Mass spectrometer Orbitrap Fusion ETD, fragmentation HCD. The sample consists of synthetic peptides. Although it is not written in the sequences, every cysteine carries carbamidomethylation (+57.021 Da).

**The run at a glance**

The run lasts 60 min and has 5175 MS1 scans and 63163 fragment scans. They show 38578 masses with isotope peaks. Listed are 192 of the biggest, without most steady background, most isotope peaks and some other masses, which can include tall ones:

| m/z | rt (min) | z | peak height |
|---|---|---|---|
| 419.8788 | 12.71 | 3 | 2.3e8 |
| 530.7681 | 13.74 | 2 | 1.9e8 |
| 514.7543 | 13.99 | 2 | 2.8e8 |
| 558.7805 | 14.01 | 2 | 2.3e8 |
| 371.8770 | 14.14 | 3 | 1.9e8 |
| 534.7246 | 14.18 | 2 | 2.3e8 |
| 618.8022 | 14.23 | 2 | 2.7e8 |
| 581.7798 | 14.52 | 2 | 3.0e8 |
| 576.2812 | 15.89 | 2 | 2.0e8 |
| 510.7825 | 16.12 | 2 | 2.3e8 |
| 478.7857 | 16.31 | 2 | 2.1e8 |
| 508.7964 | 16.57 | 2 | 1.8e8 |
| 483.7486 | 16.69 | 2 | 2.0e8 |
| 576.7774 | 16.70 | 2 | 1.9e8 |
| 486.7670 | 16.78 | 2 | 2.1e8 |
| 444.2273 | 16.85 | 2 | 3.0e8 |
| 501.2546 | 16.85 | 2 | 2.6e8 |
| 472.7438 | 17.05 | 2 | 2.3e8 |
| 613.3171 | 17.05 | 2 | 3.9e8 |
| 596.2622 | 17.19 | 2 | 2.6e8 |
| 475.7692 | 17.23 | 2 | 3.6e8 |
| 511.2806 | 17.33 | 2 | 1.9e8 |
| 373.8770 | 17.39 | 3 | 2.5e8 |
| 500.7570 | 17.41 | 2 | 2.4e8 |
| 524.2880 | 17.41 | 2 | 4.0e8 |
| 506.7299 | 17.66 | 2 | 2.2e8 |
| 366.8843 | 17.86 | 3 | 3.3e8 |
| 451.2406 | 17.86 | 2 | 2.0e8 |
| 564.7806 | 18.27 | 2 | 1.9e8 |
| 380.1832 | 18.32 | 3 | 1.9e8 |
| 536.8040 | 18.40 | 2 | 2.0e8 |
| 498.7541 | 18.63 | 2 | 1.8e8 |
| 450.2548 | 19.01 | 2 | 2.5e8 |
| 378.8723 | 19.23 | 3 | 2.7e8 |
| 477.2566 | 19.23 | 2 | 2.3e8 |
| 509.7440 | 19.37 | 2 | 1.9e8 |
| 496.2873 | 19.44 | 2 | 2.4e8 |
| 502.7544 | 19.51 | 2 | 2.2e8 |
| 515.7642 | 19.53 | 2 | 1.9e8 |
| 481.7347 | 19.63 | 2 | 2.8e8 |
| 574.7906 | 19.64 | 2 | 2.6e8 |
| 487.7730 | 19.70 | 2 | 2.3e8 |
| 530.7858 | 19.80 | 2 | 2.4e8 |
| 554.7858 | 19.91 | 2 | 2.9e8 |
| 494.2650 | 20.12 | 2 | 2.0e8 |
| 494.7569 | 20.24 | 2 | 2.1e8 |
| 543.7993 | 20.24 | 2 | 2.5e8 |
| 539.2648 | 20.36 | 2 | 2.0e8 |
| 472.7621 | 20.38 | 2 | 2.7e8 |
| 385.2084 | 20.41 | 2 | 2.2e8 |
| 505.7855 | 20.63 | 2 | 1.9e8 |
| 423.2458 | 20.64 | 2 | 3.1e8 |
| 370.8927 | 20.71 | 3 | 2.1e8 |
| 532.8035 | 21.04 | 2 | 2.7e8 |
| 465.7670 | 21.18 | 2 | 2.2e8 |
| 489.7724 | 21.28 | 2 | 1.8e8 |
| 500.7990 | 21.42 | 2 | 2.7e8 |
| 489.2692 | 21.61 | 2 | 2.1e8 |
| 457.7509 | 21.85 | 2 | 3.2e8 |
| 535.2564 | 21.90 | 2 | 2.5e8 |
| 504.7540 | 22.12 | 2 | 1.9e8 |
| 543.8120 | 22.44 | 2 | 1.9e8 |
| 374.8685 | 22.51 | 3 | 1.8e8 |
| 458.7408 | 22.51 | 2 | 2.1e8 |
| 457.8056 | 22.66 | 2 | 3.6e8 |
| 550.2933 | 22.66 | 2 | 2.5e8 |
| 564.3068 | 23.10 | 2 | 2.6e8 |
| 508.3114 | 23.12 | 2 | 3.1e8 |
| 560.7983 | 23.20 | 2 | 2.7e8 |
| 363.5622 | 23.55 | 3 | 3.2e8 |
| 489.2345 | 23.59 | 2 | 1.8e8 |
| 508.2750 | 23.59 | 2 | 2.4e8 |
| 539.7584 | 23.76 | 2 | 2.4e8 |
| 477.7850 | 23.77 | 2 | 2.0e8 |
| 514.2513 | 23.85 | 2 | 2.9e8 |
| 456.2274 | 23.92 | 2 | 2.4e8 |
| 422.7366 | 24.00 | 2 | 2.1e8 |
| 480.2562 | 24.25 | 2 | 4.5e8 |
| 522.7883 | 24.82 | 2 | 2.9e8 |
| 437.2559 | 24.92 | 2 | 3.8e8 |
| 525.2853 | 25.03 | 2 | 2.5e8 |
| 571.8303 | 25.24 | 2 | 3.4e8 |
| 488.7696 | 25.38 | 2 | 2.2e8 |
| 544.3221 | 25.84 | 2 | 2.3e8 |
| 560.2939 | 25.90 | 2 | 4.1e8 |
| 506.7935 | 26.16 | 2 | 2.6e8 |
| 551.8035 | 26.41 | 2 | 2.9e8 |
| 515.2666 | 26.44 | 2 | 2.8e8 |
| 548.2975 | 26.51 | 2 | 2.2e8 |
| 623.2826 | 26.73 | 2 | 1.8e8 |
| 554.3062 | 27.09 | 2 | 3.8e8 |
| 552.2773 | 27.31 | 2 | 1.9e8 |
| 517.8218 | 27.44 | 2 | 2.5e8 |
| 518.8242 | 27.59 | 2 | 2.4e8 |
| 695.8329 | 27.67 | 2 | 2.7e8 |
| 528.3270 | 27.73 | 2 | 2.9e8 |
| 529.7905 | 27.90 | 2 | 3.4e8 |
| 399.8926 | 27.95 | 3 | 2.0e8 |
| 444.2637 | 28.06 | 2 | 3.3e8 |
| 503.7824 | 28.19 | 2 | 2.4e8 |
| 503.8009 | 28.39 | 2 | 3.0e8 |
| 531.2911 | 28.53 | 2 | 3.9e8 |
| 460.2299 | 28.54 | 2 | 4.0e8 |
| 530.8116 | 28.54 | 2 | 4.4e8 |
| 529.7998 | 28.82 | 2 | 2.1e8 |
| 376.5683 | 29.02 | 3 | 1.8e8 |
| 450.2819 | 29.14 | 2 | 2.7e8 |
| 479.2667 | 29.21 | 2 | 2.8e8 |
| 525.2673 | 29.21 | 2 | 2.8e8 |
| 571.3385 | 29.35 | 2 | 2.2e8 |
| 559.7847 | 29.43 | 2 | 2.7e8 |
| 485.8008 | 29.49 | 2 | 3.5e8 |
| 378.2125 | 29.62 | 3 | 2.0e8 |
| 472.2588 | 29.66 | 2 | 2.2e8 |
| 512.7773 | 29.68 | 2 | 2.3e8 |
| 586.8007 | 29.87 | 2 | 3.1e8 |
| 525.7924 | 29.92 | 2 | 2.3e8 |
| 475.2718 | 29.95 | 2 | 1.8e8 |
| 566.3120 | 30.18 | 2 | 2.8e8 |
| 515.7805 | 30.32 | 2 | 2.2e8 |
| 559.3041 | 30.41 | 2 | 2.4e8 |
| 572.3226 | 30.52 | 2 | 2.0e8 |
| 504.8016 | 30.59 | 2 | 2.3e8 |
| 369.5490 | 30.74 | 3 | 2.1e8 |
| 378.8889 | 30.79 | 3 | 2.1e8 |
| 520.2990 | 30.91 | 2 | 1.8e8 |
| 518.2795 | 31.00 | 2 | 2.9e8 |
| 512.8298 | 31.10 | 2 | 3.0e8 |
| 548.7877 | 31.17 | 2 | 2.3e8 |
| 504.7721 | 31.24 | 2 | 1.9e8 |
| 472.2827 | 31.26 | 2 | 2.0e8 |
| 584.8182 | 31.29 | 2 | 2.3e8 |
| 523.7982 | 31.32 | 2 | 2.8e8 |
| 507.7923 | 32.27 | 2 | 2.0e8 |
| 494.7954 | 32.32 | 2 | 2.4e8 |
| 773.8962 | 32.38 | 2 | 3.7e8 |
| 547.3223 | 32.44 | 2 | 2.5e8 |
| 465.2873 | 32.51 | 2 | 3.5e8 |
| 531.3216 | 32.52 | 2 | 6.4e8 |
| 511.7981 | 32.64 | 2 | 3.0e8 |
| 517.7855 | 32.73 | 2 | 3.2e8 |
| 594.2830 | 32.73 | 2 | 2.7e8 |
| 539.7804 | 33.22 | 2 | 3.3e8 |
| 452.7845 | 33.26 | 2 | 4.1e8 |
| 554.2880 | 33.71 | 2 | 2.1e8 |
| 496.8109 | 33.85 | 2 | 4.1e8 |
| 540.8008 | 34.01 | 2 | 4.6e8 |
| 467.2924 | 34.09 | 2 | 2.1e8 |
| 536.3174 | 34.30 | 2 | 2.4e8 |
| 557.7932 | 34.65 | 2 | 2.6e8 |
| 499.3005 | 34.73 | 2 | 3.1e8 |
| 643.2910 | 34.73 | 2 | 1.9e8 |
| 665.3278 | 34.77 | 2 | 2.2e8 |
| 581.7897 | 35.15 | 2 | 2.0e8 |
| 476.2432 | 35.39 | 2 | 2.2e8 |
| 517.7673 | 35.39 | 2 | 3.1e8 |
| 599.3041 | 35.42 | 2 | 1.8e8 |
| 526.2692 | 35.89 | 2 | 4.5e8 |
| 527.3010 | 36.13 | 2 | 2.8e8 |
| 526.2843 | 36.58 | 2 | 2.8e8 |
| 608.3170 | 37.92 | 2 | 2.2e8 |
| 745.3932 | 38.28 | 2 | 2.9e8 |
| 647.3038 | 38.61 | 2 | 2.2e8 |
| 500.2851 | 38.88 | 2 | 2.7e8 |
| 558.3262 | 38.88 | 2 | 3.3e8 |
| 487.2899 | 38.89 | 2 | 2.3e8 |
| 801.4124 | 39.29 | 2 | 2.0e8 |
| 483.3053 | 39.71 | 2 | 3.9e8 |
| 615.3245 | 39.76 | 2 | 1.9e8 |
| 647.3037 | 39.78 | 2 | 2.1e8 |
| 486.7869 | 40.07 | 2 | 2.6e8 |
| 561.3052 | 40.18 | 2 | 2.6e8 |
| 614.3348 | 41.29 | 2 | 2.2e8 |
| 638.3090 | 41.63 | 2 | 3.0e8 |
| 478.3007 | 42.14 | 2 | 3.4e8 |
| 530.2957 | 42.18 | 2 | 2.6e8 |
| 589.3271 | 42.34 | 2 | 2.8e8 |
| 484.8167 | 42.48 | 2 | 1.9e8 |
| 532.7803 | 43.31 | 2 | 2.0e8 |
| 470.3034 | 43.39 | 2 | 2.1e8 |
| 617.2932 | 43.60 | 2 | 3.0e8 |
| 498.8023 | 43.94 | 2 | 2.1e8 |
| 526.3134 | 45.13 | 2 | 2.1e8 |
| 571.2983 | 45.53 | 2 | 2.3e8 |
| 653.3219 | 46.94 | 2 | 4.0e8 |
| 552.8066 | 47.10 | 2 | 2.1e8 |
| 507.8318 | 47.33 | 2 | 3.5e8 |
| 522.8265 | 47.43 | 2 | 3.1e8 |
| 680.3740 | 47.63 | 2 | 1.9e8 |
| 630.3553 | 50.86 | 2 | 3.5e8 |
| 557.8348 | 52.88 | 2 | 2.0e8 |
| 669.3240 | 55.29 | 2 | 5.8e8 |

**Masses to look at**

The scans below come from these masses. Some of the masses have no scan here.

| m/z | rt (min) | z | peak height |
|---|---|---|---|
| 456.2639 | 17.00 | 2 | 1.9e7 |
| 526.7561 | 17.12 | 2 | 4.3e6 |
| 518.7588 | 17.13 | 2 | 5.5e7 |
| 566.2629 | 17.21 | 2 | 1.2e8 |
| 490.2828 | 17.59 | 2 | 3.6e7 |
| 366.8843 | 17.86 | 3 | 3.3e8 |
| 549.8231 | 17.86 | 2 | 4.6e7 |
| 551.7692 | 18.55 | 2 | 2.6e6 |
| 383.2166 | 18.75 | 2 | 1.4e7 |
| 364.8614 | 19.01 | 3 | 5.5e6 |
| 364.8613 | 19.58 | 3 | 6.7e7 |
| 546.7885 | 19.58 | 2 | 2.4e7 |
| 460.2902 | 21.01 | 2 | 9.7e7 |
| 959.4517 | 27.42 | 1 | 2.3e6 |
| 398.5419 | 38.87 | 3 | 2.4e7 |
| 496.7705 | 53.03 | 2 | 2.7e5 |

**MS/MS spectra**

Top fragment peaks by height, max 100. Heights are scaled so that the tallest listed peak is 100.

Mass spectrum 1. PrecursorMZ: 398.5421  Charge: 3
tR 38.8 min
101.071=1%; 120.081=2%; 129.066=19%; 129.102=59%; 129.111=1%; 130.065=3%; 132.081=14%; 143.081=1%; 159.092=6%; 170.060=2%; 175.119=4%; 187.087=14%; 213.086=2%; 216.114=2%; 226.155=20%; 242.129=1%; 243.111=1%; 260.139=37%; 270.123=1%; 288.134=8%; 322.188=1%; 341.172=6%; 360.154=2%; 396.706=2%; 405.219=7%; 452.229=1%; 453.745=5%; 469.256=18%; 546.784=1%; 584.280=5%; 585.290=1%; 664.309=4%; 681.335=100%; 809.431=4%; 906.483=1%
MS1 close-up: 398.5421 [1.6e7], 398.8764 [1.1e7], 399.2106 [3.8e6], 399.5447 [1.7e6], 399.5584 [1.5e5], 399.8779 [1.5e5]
Assignments:
mz,ion
175.119,y1 +R
322.188,y2 +F
469.256,y3 +F
584.280,y4 +D
681.335,y5 +P
341.172,y5^2
809.431,y6 +K
405.219,y6^2
906.483,y7 +P
453.745,y7^2
546.784,y8^2 +W
288.134,b2 +TW
452.229,y3-NH3
664.309,y5-NH3
396.706,y6-NH3^2
270.123,b2-H2O
260.139,a2
213.086,internal PD
226.155,internal PK
360.154,internal PDF
120.081,imm(F)
129.111,imm(R)
159.092,imm(W)
585.290,y4 isotope
Top hit: TWPKPDFFR (very strong, 99%)

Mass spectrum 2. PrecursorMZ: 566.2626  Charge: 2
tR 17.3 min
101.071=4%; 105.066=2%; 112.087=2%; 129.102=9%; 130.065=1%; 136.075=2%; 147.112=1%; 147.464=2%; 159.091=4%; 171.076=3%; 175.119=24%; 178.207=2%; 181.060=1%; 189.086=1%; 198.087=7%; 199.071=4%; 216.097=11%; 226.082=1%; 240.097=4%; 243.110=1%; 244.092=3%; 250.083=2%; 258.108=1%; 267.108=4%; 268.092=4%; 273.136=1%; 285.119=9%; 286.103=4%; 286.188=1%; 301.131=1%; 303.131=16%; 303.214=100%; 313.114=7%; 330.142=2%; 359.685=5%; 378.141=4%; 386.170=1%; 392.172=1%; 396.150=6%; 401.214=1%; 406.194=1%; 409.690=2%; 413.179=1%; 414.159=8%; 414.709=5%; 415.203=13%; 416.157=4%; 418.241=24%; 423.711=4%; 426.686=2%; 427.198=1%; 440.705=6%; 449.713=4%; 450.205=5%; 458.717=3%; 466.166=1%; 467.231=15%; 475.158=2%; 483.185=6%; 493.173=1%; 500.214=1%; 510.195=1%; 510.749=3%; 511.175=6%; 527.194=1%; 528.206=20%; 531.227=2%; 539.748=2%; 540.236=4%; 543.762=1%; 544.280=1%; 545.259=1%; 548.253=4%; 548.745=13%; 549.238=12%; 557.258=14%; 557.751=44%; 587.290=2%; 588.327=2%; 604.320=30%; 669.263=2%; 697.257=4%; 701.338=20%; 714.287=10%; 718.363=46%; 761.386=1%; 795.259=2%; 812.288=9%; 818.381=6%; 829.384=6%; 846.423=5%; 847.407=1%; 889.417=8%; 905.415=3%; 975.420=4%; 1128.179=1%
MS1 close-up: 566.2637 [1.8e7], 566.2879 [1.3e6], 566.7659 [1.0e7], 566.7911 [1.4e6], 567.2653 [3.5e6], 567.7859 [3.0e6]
Assignments:
mz,ion
175.119,y1 +R
303.214,y2 +K
418.241,y3 +D
604.320,y4 +W
718.363,y5 +N
359.685,y5^2
846.423,y6 +Q
423.711,y6^2
467.231,y7^2 +S
510.749,y8^2 +S
199.071,b2 +[Gln->pyro-Glu]-QS
286.103,b3 +S
414.159,b4 +Q
528.206,b5 +N
714.287,b6 +W
286.188,y2-NH3
401.214,y3-NH3
587.290,y4-NH3
701.338,y5-NH3
414.709,y6-H2O^2
415.203,y6-NH3^2
458.717,y7-NH3^2
181.060,b2-H2O
268.092,b3-H2O
396.150,b4-H2O
510.195,b5-H2O
511.175,b5-NH3
697.257,b6-NH3
812.288,b7-NH3
171.076,a2
258.108,a3
386.170,a4
500.214,a5
557.258,precursor-H2O^2
557.751,precursor-NH3^2
198.087,internal SQ-H2O
216.097,internal SQ
243.110,internal QN
273.136,internal NW-CO
285.119,internal SSQ-H2O
301.131,internal NW
303.131,internal SSQ
330.142,internal SQN
416.157,internal NWD
101.071,imm(Q)
112.087,imm(R-NH3)
159.091,imm(W)
Top hit: [Gln->pyro-Glu]-QSSQNWDKR (very strong, 99%)

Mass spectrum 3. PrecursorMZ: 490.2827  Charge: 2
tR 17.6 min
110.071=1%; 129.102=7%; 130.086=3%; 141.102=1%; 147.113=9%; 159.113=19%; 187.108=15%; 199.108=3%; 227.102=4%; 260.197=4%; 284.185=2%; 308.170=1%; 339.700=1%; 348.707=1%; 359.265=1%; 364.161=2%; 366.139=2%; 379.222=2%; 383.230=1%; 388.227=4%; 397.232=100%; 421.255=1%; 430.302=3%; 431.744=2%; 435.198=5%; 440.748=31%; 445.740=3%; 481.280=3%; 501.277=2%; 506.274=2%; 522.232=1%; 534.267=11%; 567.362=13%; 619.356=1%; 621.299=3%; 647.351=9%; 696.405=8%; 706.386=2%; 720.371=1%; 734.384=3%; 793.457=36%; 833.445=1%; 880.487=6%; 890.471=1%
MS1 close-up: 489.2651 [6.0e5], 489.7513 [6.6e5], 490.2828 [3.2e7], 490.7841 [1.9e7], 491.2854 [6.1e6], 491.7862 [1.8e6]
Assignments:
mz,ion
147.113,y1 +K
260.197,y2 +L
359.265,y3 +V
430.302,y4 +A
567.362,y5 +H
284.185,y5^2
696.405,y6 +E
348.707,y6^2
793.457,y7 +P
397.232,y7^2
880.487,y8 +S
440.748,y8^2
187.108,b2 +VS
621.299,b6
720.371,b7 +V
833.445,b8 +L
129.102,y1-H2O
130.086,y1-NH3
339.700,y6-H2O^2
388.227,y7-H2O^2
431.744,y8-H2O^2
159.113,a2
481.280,precursor-H2O^2
199.108,internal PE-CO
227.102,internal PE
308.170,internal HAV
364.161,internal PEH
421.255,internal HAVL
435.198,internal PEHA
534.267,internal PEHAV
647.351,internal PEHAVL
110.071,imm(H)
Top hit: VSPEHAVLK (very strong, 99%)

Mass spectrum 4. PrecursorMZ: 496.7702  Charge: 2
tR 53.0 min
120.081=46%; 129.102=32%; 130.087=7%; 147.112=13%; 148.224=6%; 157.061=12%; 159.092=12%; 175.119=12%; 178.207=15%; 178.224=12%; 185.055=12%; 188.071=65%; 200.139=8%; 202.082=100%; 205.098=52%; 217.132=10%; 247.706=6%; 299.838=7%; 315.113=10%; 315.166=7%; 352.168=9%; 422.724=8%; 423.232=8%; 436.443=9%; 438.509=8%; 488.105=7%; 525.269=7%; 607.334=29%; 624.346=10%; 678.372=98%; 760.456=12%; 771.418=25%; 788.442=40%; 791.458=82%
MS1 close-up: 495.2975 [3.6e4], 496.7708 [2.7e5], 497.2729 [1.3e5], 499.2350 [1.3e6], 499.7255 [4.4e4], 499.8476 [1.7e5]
Assignments:
mz,ion
205.098,y1 +W
352.168,y2 +F
607.334,y4 +RV
678.372,y5 +A
791.458,y6 +L
202.082,b2 +SN
315.166,b3 +L
788.442,b7
185.055,b2-NH3
624.346,b6-NH3
771.418,b7-NH3
760.456,a7
120.081,imm(F)
159.092,imm(W)
Top hit: SNLARVFW (very strong, 99%)

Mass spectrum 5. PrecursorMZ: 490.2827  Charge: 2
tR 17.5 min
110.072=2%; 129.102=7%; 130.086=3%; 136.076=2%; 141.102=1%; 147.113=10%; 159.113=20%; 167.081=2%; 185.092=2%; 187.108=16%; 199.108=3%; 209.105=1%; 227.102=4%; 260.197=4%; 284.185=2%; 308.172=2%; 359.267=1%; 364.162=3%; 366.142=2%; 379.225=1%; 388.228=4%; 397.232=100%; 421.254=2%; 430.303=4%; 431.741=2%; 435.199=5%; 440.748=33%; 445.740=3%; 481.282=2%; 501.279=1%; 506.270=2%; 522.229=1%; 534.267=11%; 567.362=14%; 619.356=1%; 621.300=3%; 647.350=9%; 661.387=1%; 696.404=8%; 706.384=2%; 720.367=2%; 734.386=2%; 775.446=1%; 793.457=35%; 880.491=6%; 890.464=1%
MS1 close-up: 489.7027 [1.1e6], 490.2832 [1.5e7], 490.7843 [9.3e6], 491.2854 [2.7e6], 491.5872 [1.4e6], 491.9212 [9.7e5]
The same precursor as scan 3 and at about the same time. Recurring here: scan 3's y4, y5, y5^2, y6, y7, y7^2, y8 and y8^2.
Assignments:
mz,ion
147.113,y1 +K
260.197,y2 +L
359.267,y3 +V
430.303,y4 +A
567.362,y5 +H
284.185,y5^2
696.404,y6 +E
793.457,y7 +P
397.232,y7^2
880.491,y8 +S
440.748,y8^2
187.108,b2 +VS
621.300,b6
720.367,b7 +V
129.102,y1-H2O
130.086,y1-NH3
775.446,y7-H2O
388.228,y7-H2O^2
431.741,y8-H2O^2
159.113,a2
481.282,precursor-H2O^2
167.081,internal SP-H2O
185.092,internal SP
199.108,internal PE-CO
209.105,internal HA
227.102,internal PE
308.172,internal HAV
364.162,internal PEH
421.254,internal HAVL
435.199,internal PEHA
534.267,internal PEHAV
647.350,internal PEHAVL
110.072,imm(H)
Top hit: VSPEHAVLK (very strong, 99%)

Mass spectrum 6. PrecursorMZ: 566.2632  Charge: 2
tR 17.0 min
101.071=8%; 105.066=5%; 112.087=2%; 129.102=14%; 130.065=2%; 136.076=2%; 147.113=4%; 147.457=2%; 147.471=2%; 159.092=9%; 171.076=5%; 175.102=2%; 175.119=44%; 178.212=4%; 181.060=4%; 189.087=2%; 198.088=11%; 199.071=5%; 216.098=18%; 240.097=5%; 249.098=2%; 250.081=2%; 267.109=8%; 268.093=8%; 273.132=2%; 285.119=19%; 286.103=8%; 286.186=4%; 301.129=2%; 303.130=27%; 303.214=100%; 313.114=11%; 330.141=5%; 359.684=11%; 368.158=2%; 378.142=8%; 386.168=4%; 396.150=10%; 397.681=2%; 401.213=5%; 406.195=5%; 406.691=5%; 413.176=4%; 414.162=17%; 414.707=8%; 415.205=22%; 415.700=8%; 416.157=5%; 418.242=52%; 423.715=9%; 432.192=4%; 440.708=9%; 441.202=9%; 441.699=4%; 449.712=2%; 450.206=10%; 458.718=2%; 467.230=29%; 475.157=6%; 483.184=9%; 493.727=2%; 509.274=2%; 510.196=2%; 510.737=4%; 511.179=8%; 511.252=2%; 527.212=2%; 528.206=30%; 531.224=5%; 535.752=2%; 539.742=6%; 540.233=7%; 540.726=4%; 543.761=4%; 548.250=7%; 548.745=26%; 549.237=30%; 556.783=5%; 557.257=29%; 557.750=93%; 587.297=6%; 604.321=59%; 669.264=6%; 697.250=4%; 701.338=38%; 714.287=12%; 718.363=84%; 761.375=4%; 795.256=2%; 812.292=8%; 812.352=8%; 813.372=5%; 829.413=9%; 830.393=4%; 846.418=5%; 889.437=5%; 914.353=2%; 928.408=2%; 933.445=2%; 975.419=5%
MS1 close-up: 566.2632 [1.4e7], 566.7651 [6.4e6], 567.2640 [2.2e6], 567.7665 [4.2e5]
The same precursor as scan 2 and at about the same time. The peaks in common include that scan's y2, y3, y4, y5, y5^2, y6, y6^2 and y7^2.
Assignments:
mz,ion
175.119,y1 +R
303.214,y2 +K
418.242,y3 +D
604.321,y4 +W
718.363,y5 +N
359.684,y5^2
846.418,y6 +Q
423.715,y6^2
933.445,y7 +S
467.230,y7^2
199.071,b2 +[Gln->pyro-Glu]-QS
286.103,b3 +S
414.162,b4 +Q
528.206,b5 +N
714.287,b6 +W
286.186,y2-NH3
401.213,y3-NH3
587.297,y4-NH3
701.338,y5-NH3
414.707,y6-H2O^2
415.205,y6-NH3^2
458.718,y7-NH3^2
181.060,b2-H2O
268.093,b3-H2O
396.150,b4-H2O
510.196,b5-H2O
511.179,b5-NH3
812.292,b7-NH3
171.076,a2
386.168,a4
557.257,precursor-H2O^2
557.750,precursor-NH3^2
198.088,internal SQ-H2O
216.098,internal SQ
273.132,internal NW-CO
285.119,internal SSQ-H2O
301.129,internal NW
303.130,internal SSQ
330.141,internal SQN
416.157,internal NWD
101.071,imm(Q)
112.087,imm(R-NH3)
159.092,imm(W)
415.700,y6-NH3^2 isotope
Top hit: [Gln->pyro-Glu]-QSSQNWDKR (very strong, 99%)

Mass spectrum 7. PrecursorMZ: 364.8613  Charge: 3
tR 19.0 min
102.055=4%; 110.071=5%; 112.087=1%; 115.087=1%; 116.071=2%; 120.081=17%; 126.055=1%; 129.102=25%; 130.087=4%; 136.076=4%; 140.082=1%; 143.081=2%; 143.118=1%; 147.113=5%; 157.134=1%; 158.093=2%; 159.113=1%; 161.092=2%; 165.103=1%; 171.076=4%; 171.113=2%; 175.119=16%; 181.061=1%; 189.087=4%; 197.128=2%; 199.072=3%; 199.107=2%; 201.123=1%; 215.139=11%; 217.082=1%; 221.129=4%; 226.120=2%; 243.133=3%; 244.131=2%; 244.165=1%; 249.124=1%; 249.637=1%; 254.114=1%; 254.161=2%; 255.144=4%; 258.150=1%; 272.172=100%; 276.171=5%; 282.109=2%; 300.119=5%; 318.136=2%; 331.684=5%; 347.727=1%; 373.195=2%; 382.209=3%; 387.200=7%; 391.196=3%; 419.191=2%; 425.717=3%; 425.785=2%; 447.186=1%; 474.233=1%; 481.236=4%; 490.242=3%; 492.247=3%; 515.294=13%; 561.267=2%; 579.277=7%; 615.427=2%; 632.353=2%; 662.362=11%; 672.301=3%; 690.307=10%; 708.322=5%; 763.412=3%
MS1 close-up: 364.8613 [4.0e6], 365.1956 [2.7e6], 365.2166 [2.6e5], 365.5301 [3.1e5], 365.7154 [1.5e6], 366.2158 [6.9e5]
Assignments:
mz,ion
175.119,y1 +R
272.172,y2 +P
387.200,y3 +D
515.294,y4 +K
258.150,y4^2
662.362,y5 +F
331.684,y5^2
763.412,y6 +T
382.209,y6^2
490.242,y8^2 +ES
243.133,b2 +LE
158.093,y1-NH3
254.161,y2-H2O
255.144,y2-NH3
249.637,y4-NH3^2
481.236,y8-H2O^2
215.139,a2
161.092,internal ST-CO
171.076,internal ST-H2O
189.087,internal ST
199.072,internal ES-H2O
217.082,internal ES
221.129,internal TF-CO
244.131,internal KD
249.124,internal TF
276.171,internal FK
391.196,internal FKD
492.247,internal TFKD
102.055,imm(E)
112.087,imm(R-NH3)
120.081,imm(F)
Top hit: LESTFKDPR (very strong, 99%)

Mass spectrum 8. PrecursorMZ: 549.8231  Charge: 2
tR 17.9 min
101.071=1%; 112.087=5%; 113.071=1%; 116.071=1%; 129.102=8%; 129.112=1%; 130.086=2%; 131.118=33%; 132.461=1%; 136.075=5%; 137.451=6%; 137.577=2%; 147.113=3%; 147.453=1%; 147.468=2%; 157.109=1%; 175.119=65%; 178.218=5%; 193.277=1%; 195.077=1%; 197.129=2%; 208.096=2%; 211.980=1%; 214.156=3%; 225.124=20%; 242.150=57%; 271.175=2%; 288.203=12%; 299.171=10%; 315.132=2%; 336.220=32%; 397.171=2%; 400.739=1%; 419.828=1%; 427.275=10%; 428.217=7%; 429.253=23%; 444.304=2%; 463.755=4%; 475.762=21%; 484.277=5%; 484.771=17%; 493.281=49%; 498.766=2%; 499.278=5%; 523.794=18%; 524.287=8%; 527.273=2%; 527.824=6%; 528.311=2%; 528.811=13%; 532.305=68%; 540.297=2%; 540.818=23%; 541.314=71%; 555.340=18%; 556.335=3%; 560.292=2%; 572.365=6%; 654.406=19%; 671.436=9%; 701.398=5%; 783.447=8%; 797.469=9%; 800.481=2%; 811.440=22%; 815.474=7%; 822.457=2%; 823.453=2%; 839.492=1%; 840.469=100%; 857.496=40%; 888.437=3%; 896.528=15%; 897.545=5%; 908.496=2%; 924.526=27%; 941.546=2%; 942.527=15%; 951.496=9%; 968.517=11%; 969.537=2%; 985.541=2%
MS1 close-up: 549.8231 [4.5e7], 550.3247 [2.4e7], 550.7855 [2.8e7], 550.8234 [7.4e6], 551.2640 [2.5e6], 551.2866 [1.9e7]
Assignments:
mz,ion
175.119,y1 +R
288.203,y2 +L
444.304,y3 +R
572.365,y4 +Q
671.436,y5 +V
336.220,y5^2
800.481,y6 +E
400.739,y6^2
857.496,y7 +G
429.253,y7^2
985.541,y8 +Q
493.281,y8^2
242.150,b2 +LQ
299.171,b3 +G
428.217,b4 +E
811.440,b7 +VQR
924.526,b8 +L
157.109,y1-H2O
427.275,y3-NH3
555.340,y4-NH3
654.406,y5-NH3
783.447,y6-NH3
839.492,y7-H2O
840.469,y7-NH3
968.517,y8-NH3
484.277,y8-H2O^2
484.771,y8-NH3^2
225.124,b2-NH3
214.156,a2
271.175,a3
896.528,a8
540.818,precursor-H2O^2
541.314,precursor-NH3^2
315.132,internal QGE
101.071,imm(Q)
112.087,imm(R-NH3)
129.112,imm(R)
556.335,y4-NH3 isotope
897.545,a8 isotope
Top hit: LQGEVQRLR (very strong, 99%)

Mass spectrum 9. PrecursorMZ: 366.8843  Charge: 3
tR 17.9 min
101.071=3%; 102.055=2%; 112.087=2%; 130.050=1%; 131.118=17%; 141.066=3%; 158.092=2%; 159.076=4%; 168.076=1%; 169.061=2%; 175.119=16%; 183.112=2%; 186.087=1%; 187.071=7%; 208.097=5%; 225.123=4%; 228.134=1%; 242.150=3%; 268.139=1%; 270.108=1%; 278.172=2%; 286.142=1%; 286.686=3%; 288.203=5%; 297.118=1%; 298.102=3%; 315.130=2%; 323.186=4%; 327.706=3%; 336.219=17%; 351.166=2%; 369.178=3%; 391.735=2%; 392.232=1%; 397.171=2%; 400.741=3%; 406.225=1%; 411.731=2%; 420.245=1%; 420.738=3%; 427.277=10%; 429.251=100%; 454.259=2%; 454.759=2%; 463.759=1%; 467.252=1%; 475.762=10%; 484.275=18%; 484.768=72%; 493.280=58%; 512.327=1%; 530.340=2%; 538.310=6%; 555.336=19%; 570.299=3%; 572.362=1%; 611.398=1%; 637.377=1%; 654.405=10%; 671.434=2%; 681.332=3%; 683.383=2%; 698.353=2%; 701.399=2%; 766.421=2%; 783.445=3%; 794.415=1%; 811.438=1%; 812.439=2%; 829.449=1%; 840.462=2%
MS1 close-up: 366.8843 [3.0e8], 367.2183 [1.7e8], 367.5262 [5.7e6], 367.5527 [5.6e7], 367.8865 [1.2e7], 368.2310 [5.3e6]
Same neutral mass as scan 8, in a different charge state and at about the same time. Recurring here: that scan's y1, y2, y4, y5, y5^2, y6^2, y7^2 and y8^2.
Assignments:
mz,ion
175.119,y1 +R
288.203,y2 +L
572.362,y4 +QR
286.686,y4^2
671.434,y5 +V
336.219,y5^2
400.741,y6^2 +E
429.251,y7^2 +G
493.280,y8^2 +Q
242.150,b2 +LQ
811.438,b7
406.225,b7^2
158.092,y1-NH3
427.277,y3-NH3
555.336,y4-NH3
278.172,y4-NH3^2
654.405,y5-NH3
327.706,y5-NH3^2
783.445,y6-NH3
391.735,y6-H2O^2
840.462,y7-NH3
420.245,y7-H2O^2
420.738,y7-NH3^2
484.275,y8-H2O^2
484.768,y8-NH3^2
225.123,b2-NH3
794.415,b7-NH3
159.076,internal GE-CO
169.061,internal GE-H2O
186.087,internal QG
187.071,internal GE
228.134,internal VQ
286.142,internal GEV
297.118,internal QGE-H2O
315.130,internal QGE
101.071,imm(Q)
102.055,imm(E)
112.087,imm(R-NH3)
392.232,y6-H2O^2 isotope
Top hit: LQGEVQRLR (very strong, 99%)

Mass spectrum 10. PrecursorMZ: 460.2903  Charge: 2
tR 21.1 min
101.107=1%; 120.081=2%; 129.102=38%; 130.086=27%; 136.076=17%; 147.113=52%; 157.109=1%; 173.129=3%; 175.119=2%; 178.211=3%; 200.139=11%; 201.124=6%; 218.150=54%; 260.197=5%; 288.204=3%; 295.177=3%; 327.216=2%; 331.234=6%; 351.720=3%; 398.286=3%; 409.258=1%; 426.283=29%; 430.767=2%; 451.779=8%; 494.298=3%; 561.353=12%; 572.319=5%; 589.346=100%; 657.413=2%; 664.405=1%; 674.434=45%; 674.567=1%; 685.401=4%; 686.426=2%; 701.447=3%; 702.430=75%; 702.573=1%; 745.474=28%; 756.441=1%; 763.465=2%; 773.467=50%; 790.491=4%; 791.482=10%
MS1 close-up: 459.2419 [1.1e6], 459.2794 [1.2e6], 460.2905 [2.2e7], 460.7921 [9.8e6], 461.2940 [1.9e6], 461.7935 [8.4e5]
Assignments:
mz,ion
147.113,y1 +K
218.150,y2 +A
331.234,y3 +I
494.298,y4 +Y
664.405,y6 +AV
763.465,y7 +V
327.216,b3 +RVA
426.283,b4 +V
589.346,b5 +Y
295.177,b5^2
702.430,b6 +I
351.720,b6^2
773.467,b7 +A
129.102,y1-H2O
130.086,y1-NH3
200.139,y2-H2O
201.124,y2-NH3
409.258,b4-NH3
572.319,b5-NH3
685.401,b6-NH3
756.441,b7-NH3
398.286,a4
561.353,a5
674.434,a6
745.474,a7
451.779,precursor-NH3^2
101.107,imm(K)
136.076,imm(Y)
Top hit: RVAVYIAK (very strong, 99%)

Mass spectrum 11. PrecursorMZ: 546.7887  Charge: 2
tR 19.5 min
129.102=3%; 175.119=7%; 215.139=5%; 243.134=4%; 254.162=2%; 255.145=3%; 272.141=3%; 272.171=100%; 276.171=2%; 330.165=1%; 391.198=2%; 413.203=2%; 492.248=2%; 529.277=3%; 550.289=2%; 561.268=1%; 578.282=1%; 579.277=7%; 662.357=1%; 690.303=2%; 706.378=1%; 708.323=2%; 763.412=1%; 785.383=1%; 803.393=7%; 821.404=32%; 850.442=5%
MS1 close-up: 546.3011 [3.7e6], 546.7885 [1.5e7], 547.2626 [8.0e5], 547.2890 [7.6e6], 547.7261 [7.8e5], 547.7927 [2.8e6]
The same neutral mass as scan 7, at another charge. The peaks in common include that scan's b2, y1, y2, y5 and y6.
Assignments:
mz,ion
175.119,y1 +R
272.171,y2 +P
662.357,y5 +FKD
763.412,y6 +T
850.442,y7 +S
243.134,b2 +LE
330.165,b3 +S
578.282,b5 +TF
706.378,b6 +K
821.404,b7 +D
254.162,y2-H2O
255.145,y2-NH3
413.203,b4-H2O
803.393,b7-H2O
215.139,a2
550.289,a5
276.171,internal FK
391.198,internal FKD
492.248,internal TFKD
Top hit: LESTFKDPR (very strong, 99%)

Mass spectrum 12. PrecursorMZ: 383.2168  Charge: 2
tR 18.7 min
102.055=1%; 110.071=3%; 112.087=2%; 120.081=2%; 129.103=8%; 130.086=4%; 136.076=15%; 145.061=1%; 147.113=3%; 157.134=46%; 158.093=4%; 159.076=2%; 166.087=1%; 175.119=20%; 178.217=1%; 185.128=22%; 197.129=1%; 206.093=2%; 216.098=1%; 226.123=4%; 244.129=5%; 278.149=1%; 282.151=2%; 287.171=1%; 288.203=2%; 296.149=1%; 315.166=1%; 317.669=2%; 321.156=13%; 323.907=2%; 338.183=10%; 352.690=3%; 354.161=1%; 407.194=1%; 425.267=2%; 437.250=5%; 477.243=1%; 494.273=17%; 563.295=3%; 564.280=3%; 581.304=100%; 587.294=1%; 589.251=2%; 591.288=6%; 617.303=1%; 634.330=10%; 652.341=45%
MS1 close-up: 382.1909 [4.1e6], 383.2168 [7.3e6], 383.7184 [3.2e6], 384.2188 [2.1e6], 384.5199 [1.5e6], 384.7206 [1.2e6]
Assignments:
mz,ion
175.119,y1 +R
338.183,y2 +Y
437.250,y3 +V
494.273,y4 +G
581.304,y5 +S
652.341,y6 +A
185.128,b2 +LA
158.093,y1-NH3
321.156,y2-NH3
477.243,y4-NH3
563.295,y5-H2O
564.280,y5-NH3
282.151,y5-H2O^2
634.330,y6-H2O
317.669,y6-H2O^2
157.134,a2
145.061,internal SG
159.076,internal AS
216.098,internal ASG
226.123,internal SGV-H2O
244.129,internal SGV
315.166,internal ASGV
407.194,internal SGVY
112.087,imm(R-NH3)
136.076,imm(Y)
Top hit: LASGVYR (very strong, 98%)

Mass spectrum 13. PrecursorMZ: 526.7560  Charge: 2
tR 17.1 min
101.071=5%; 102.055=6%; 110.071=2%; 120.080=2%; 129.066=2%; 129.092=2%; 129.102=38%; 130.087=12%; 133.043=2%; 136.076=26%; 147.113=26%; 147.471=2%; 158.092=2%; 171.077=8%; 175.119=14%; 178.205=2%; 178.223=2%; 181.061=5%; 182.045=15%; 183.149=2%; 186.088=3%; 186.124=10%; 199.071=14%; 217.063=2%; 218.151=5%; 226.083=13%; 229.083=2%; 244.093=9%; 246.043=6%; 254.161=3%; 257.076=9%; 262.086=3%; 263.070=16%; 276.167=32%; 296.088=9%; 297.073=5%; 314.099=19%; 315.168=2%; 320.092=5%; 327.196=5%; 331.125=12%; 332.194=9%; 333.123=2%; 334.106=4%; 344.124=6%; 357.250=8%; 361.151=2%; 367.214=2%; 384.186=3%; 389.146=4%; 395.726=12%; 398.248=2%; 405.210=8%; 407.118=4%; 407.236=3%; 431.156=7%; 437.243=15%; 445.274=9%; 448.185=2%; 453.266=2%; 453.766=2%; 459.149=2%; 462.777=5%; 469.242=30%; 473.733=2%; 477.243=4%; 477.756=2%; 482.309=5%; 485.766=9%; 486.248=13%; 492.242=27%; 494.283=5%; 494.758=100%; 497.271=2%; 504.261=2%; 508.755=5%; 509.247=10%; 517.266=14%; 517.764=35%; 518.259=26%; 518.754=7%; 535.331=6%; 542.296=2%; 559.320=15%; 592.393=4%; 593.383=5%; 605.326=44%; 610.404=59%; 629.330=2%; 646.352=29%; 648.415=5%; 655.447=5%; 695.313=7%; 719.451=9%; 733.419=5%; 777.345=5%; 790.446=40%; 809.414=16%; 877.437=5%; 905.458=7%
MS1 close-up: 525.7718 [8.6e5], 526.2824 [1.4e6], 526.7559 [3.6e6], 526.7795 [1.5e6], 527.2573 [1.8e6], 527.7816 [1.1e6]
Assignments:
mz,ion
175.119,y1 +R
276.167,y2 +T
405.210,y3 +E
492.242,y4 +S
605.326,y5 +L
733.419,y6 +K
367.214,y6^2
790.446,y7 +G
395.726,y7^2
469.242,y8^2 +M[Oxidation]
263.070,b2 +DM[Oxidation]
320.092,b3 +G
448.185,b4 +K
777.345,b7 +LSE
158.092,y1-NH3
437.243,y8-CH4SO^2
199.071,b2-CH4SO
384.186,b4-CH4SO
431.156,b4-NH3
497.271,b5-CH4SO
494.758,precursor-CH4SO^2
102.055,imm(E)
Top hit: DM[Oxidation]GKLSETR (very strong, 99%)

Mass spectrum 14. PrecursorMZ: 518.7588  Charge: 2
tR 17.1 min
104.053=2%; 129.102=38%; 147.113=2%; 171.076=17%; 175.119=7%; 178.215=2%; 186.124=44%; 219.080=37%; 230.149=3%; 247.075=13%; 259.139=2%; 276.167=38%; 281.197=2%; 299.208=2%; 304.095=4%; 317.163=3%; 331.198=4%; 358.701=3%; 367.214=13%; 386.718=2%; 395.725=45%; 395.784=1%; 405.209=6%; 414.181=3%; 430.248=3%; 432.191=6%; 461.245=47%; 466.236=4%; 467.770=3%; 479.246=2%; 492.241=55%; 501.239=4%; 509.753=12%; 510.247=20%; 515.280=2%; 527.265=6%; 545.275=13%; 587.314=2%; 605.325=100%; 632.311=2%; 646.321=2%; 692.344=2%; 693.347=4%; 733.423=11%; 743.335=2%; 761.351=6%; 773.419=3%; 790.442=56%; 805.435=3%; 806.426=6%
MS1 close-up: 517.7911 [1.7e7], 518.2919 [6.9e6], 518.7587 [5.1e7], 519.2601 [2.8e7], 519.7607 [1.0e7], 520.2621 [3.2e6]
Compared with scan 13, the neutral mass is about 15.99 Da lighter. Shared peaks include that scan's y2, y3, y4, y5, y6, y6^2, y7 and y7^2. Shifted by that mass, divided by the ion's charge: that scan's b2 to 247.075, b3 to 304.095, b4 to 432.191, b7 to 761.351, y8^2 to 461.245.
Assignments:
mz,ion
175.119,y1 +R
276.167,y2 +T
405.209,y3 +E
492.241,y4 +S
605.325,y5 +L
733.423,y6 +K
367.214,y6^2
790.442,y7 +G
395.725,y7^2
461.245,y8^2 +M
247.075,b2 +DM
304.095,b3 +G
432.191,b4 +K
545.275,b5 +L
632.311,b6 +S
761.351,b7 +E
259.139,y2-NH3
587.314,y5-H2O
358.701,y6-NH3^2
773.419,y7-NH3
386.718,y7-H2O^2
414.181,b4-H2O
527.265,b5-H2O
743.335,b7-H2O
219.080,a2
509.753,precursor-H2O^2
510.247,precursor-NH3^2
186.124,internal GK
299.208,internal GKL
317.163,internal MGK
430.248,internal MGKL
104.053,imm(M)
Top hit: DMGKLSETR (very strong, 99%)

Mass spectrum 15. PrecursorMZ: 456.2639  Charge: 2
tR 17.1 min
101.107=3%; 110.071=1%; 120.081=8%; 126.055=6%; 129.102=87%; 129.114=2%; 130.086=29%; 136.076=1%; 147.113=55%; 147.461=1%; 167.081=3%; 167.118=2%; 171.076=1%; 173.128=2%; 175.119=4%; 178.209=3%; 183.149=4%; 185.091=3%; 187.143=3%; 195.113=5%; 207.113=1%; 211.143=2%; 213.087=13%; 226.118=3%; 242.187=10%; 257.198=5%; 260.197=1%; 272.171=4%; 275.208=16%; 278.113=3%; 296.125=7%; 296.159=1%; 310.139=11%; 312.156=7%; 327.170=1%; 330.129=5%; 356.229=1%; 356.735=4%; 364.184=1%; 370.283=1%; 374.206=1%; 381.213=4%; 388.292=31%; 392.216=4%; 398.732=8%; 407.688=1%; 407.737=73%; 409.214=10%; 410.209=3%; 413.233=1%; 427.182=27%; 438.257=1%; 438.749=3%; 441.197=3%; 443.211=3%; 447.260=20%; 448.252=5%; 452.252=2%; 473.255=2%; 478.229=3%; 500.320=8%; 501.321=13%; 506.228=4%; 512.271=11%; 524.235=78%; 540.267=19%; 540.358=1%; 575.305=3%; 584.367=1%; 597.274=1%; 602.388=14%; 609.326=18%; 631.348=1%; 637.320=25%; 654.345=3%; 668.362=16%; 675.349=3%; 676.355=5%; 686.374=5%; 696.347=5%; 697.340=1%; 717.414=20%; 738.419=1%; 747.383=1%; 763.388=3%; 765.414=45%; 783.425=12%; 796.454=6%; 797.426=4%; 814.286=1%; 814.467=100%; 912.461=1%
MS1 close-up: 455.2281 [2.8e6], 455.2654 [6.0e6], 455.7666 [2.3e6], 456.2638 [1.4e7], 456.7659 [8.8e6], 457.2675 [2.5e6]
Assignments:
mz,ion
147.113,y1 +K
275.208,y2 +K
388.292,y3 +L
602.388,y5 +VD
717.414,y6 +D
814.467,y7 +P
407.737,y7^2
195.113,b2 +PP
310.139,b3 +D
524.235,b5 +VD
637.320,b6 +L
765.414,b7 +K
129.102,y1-H2O
130.086,y1-NH3
257.198,y2-H2O
370.283,y3-H2O
796.454,y7-H2O
398.732,y7-H2O^2
506.228,b5-H2O
374.206,b7-H2O^2
167.118,a2
609.326,a6
447.260,precursor-H2O^2
185.091,internal PD-CO
213.087,internal PD
242.187,internal LK
312.156,internal PDV
330.129,internal DVD
427.182,internal PDVD
443.211,internal DVDL
540.267,internal PDVDL
668.362,internal PDVDLK
101.107,imm(K)
Top hit: PPDVDLKK (very strong, 99%)

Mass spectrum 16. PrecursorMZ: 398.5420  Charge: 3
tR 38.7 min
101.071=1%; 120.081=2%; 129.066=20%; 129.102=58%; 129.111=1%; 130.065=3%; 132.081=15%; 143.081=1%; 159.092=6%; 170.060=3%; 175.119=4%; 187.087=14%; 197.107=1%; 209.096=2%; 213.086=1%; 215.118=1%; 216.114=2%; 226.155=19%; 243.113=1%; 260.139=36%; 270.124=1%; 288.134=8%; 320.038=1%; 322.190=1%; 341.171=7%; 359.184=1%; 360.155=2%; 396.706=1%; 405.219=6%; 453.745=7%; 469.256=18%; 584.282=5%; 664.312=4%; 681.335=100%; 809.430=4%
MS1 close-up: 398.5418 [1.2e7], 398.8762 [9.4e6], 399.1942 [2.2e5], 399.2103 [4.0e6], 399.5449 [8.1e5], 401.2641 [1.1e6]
The same precursor as scan 1 and at about the same time. Recurring here: scan 1's y2, y3, y4, y5, y5^2, y6, y6^2 and y7^2.
Assignments:
mz,ion
175.119,y1 +R
322.190,y2 +F
469.256,y3 +F
584.282,y4 +D
681.335,y5 +P
341.171,y5^2
809.430,y6 +K
405.219,y6^2
453.745,y7^2 +P
288.134,b2 +TW
664.312,y5-NH3
396.706,y6-NH3^2
270.124,b2-H2O
260.139,a2
213.086,internal PD
226.155,internal PK
360.155,internal PDF
120.081,imm(F)
129.111,imm(R)
159.092,imm(W)
Top hit: TWPKPDFFR (very strong, 98%)

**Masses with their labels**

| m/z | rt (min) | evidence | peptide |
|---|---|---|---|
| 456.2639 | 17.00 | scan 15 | PPDVDLKK |
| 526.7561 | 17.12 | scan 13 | DM[Oxidation]GKLSETR |
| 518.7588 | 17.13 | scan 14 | DMGKLSETR |
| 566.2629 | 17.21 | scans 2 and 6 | [Gln->pyro-Glu]-QSSQNWDKR |
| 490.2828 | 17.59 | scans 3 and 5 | VSPEHAVLK |
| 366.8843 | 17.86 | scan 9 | LQGEVQRLR |
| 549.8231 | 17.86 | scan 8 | LQGEVQRLR |
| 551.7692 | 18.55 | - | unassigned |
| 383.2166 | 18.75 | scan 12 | LASGVYR |
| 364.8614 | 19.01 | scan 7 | LESTFKDPR |
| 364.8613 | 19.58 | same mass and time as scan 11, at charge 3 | LESTFKDPR |
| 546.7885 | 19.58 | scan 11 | LESTFKDPR |
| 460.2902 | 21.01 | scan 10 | RVAVYIAK |
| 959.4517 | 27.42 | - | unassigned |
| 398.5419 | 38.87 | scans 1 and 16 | TWPKPDFFR |
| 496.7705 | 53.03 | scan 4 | SNLARVFW |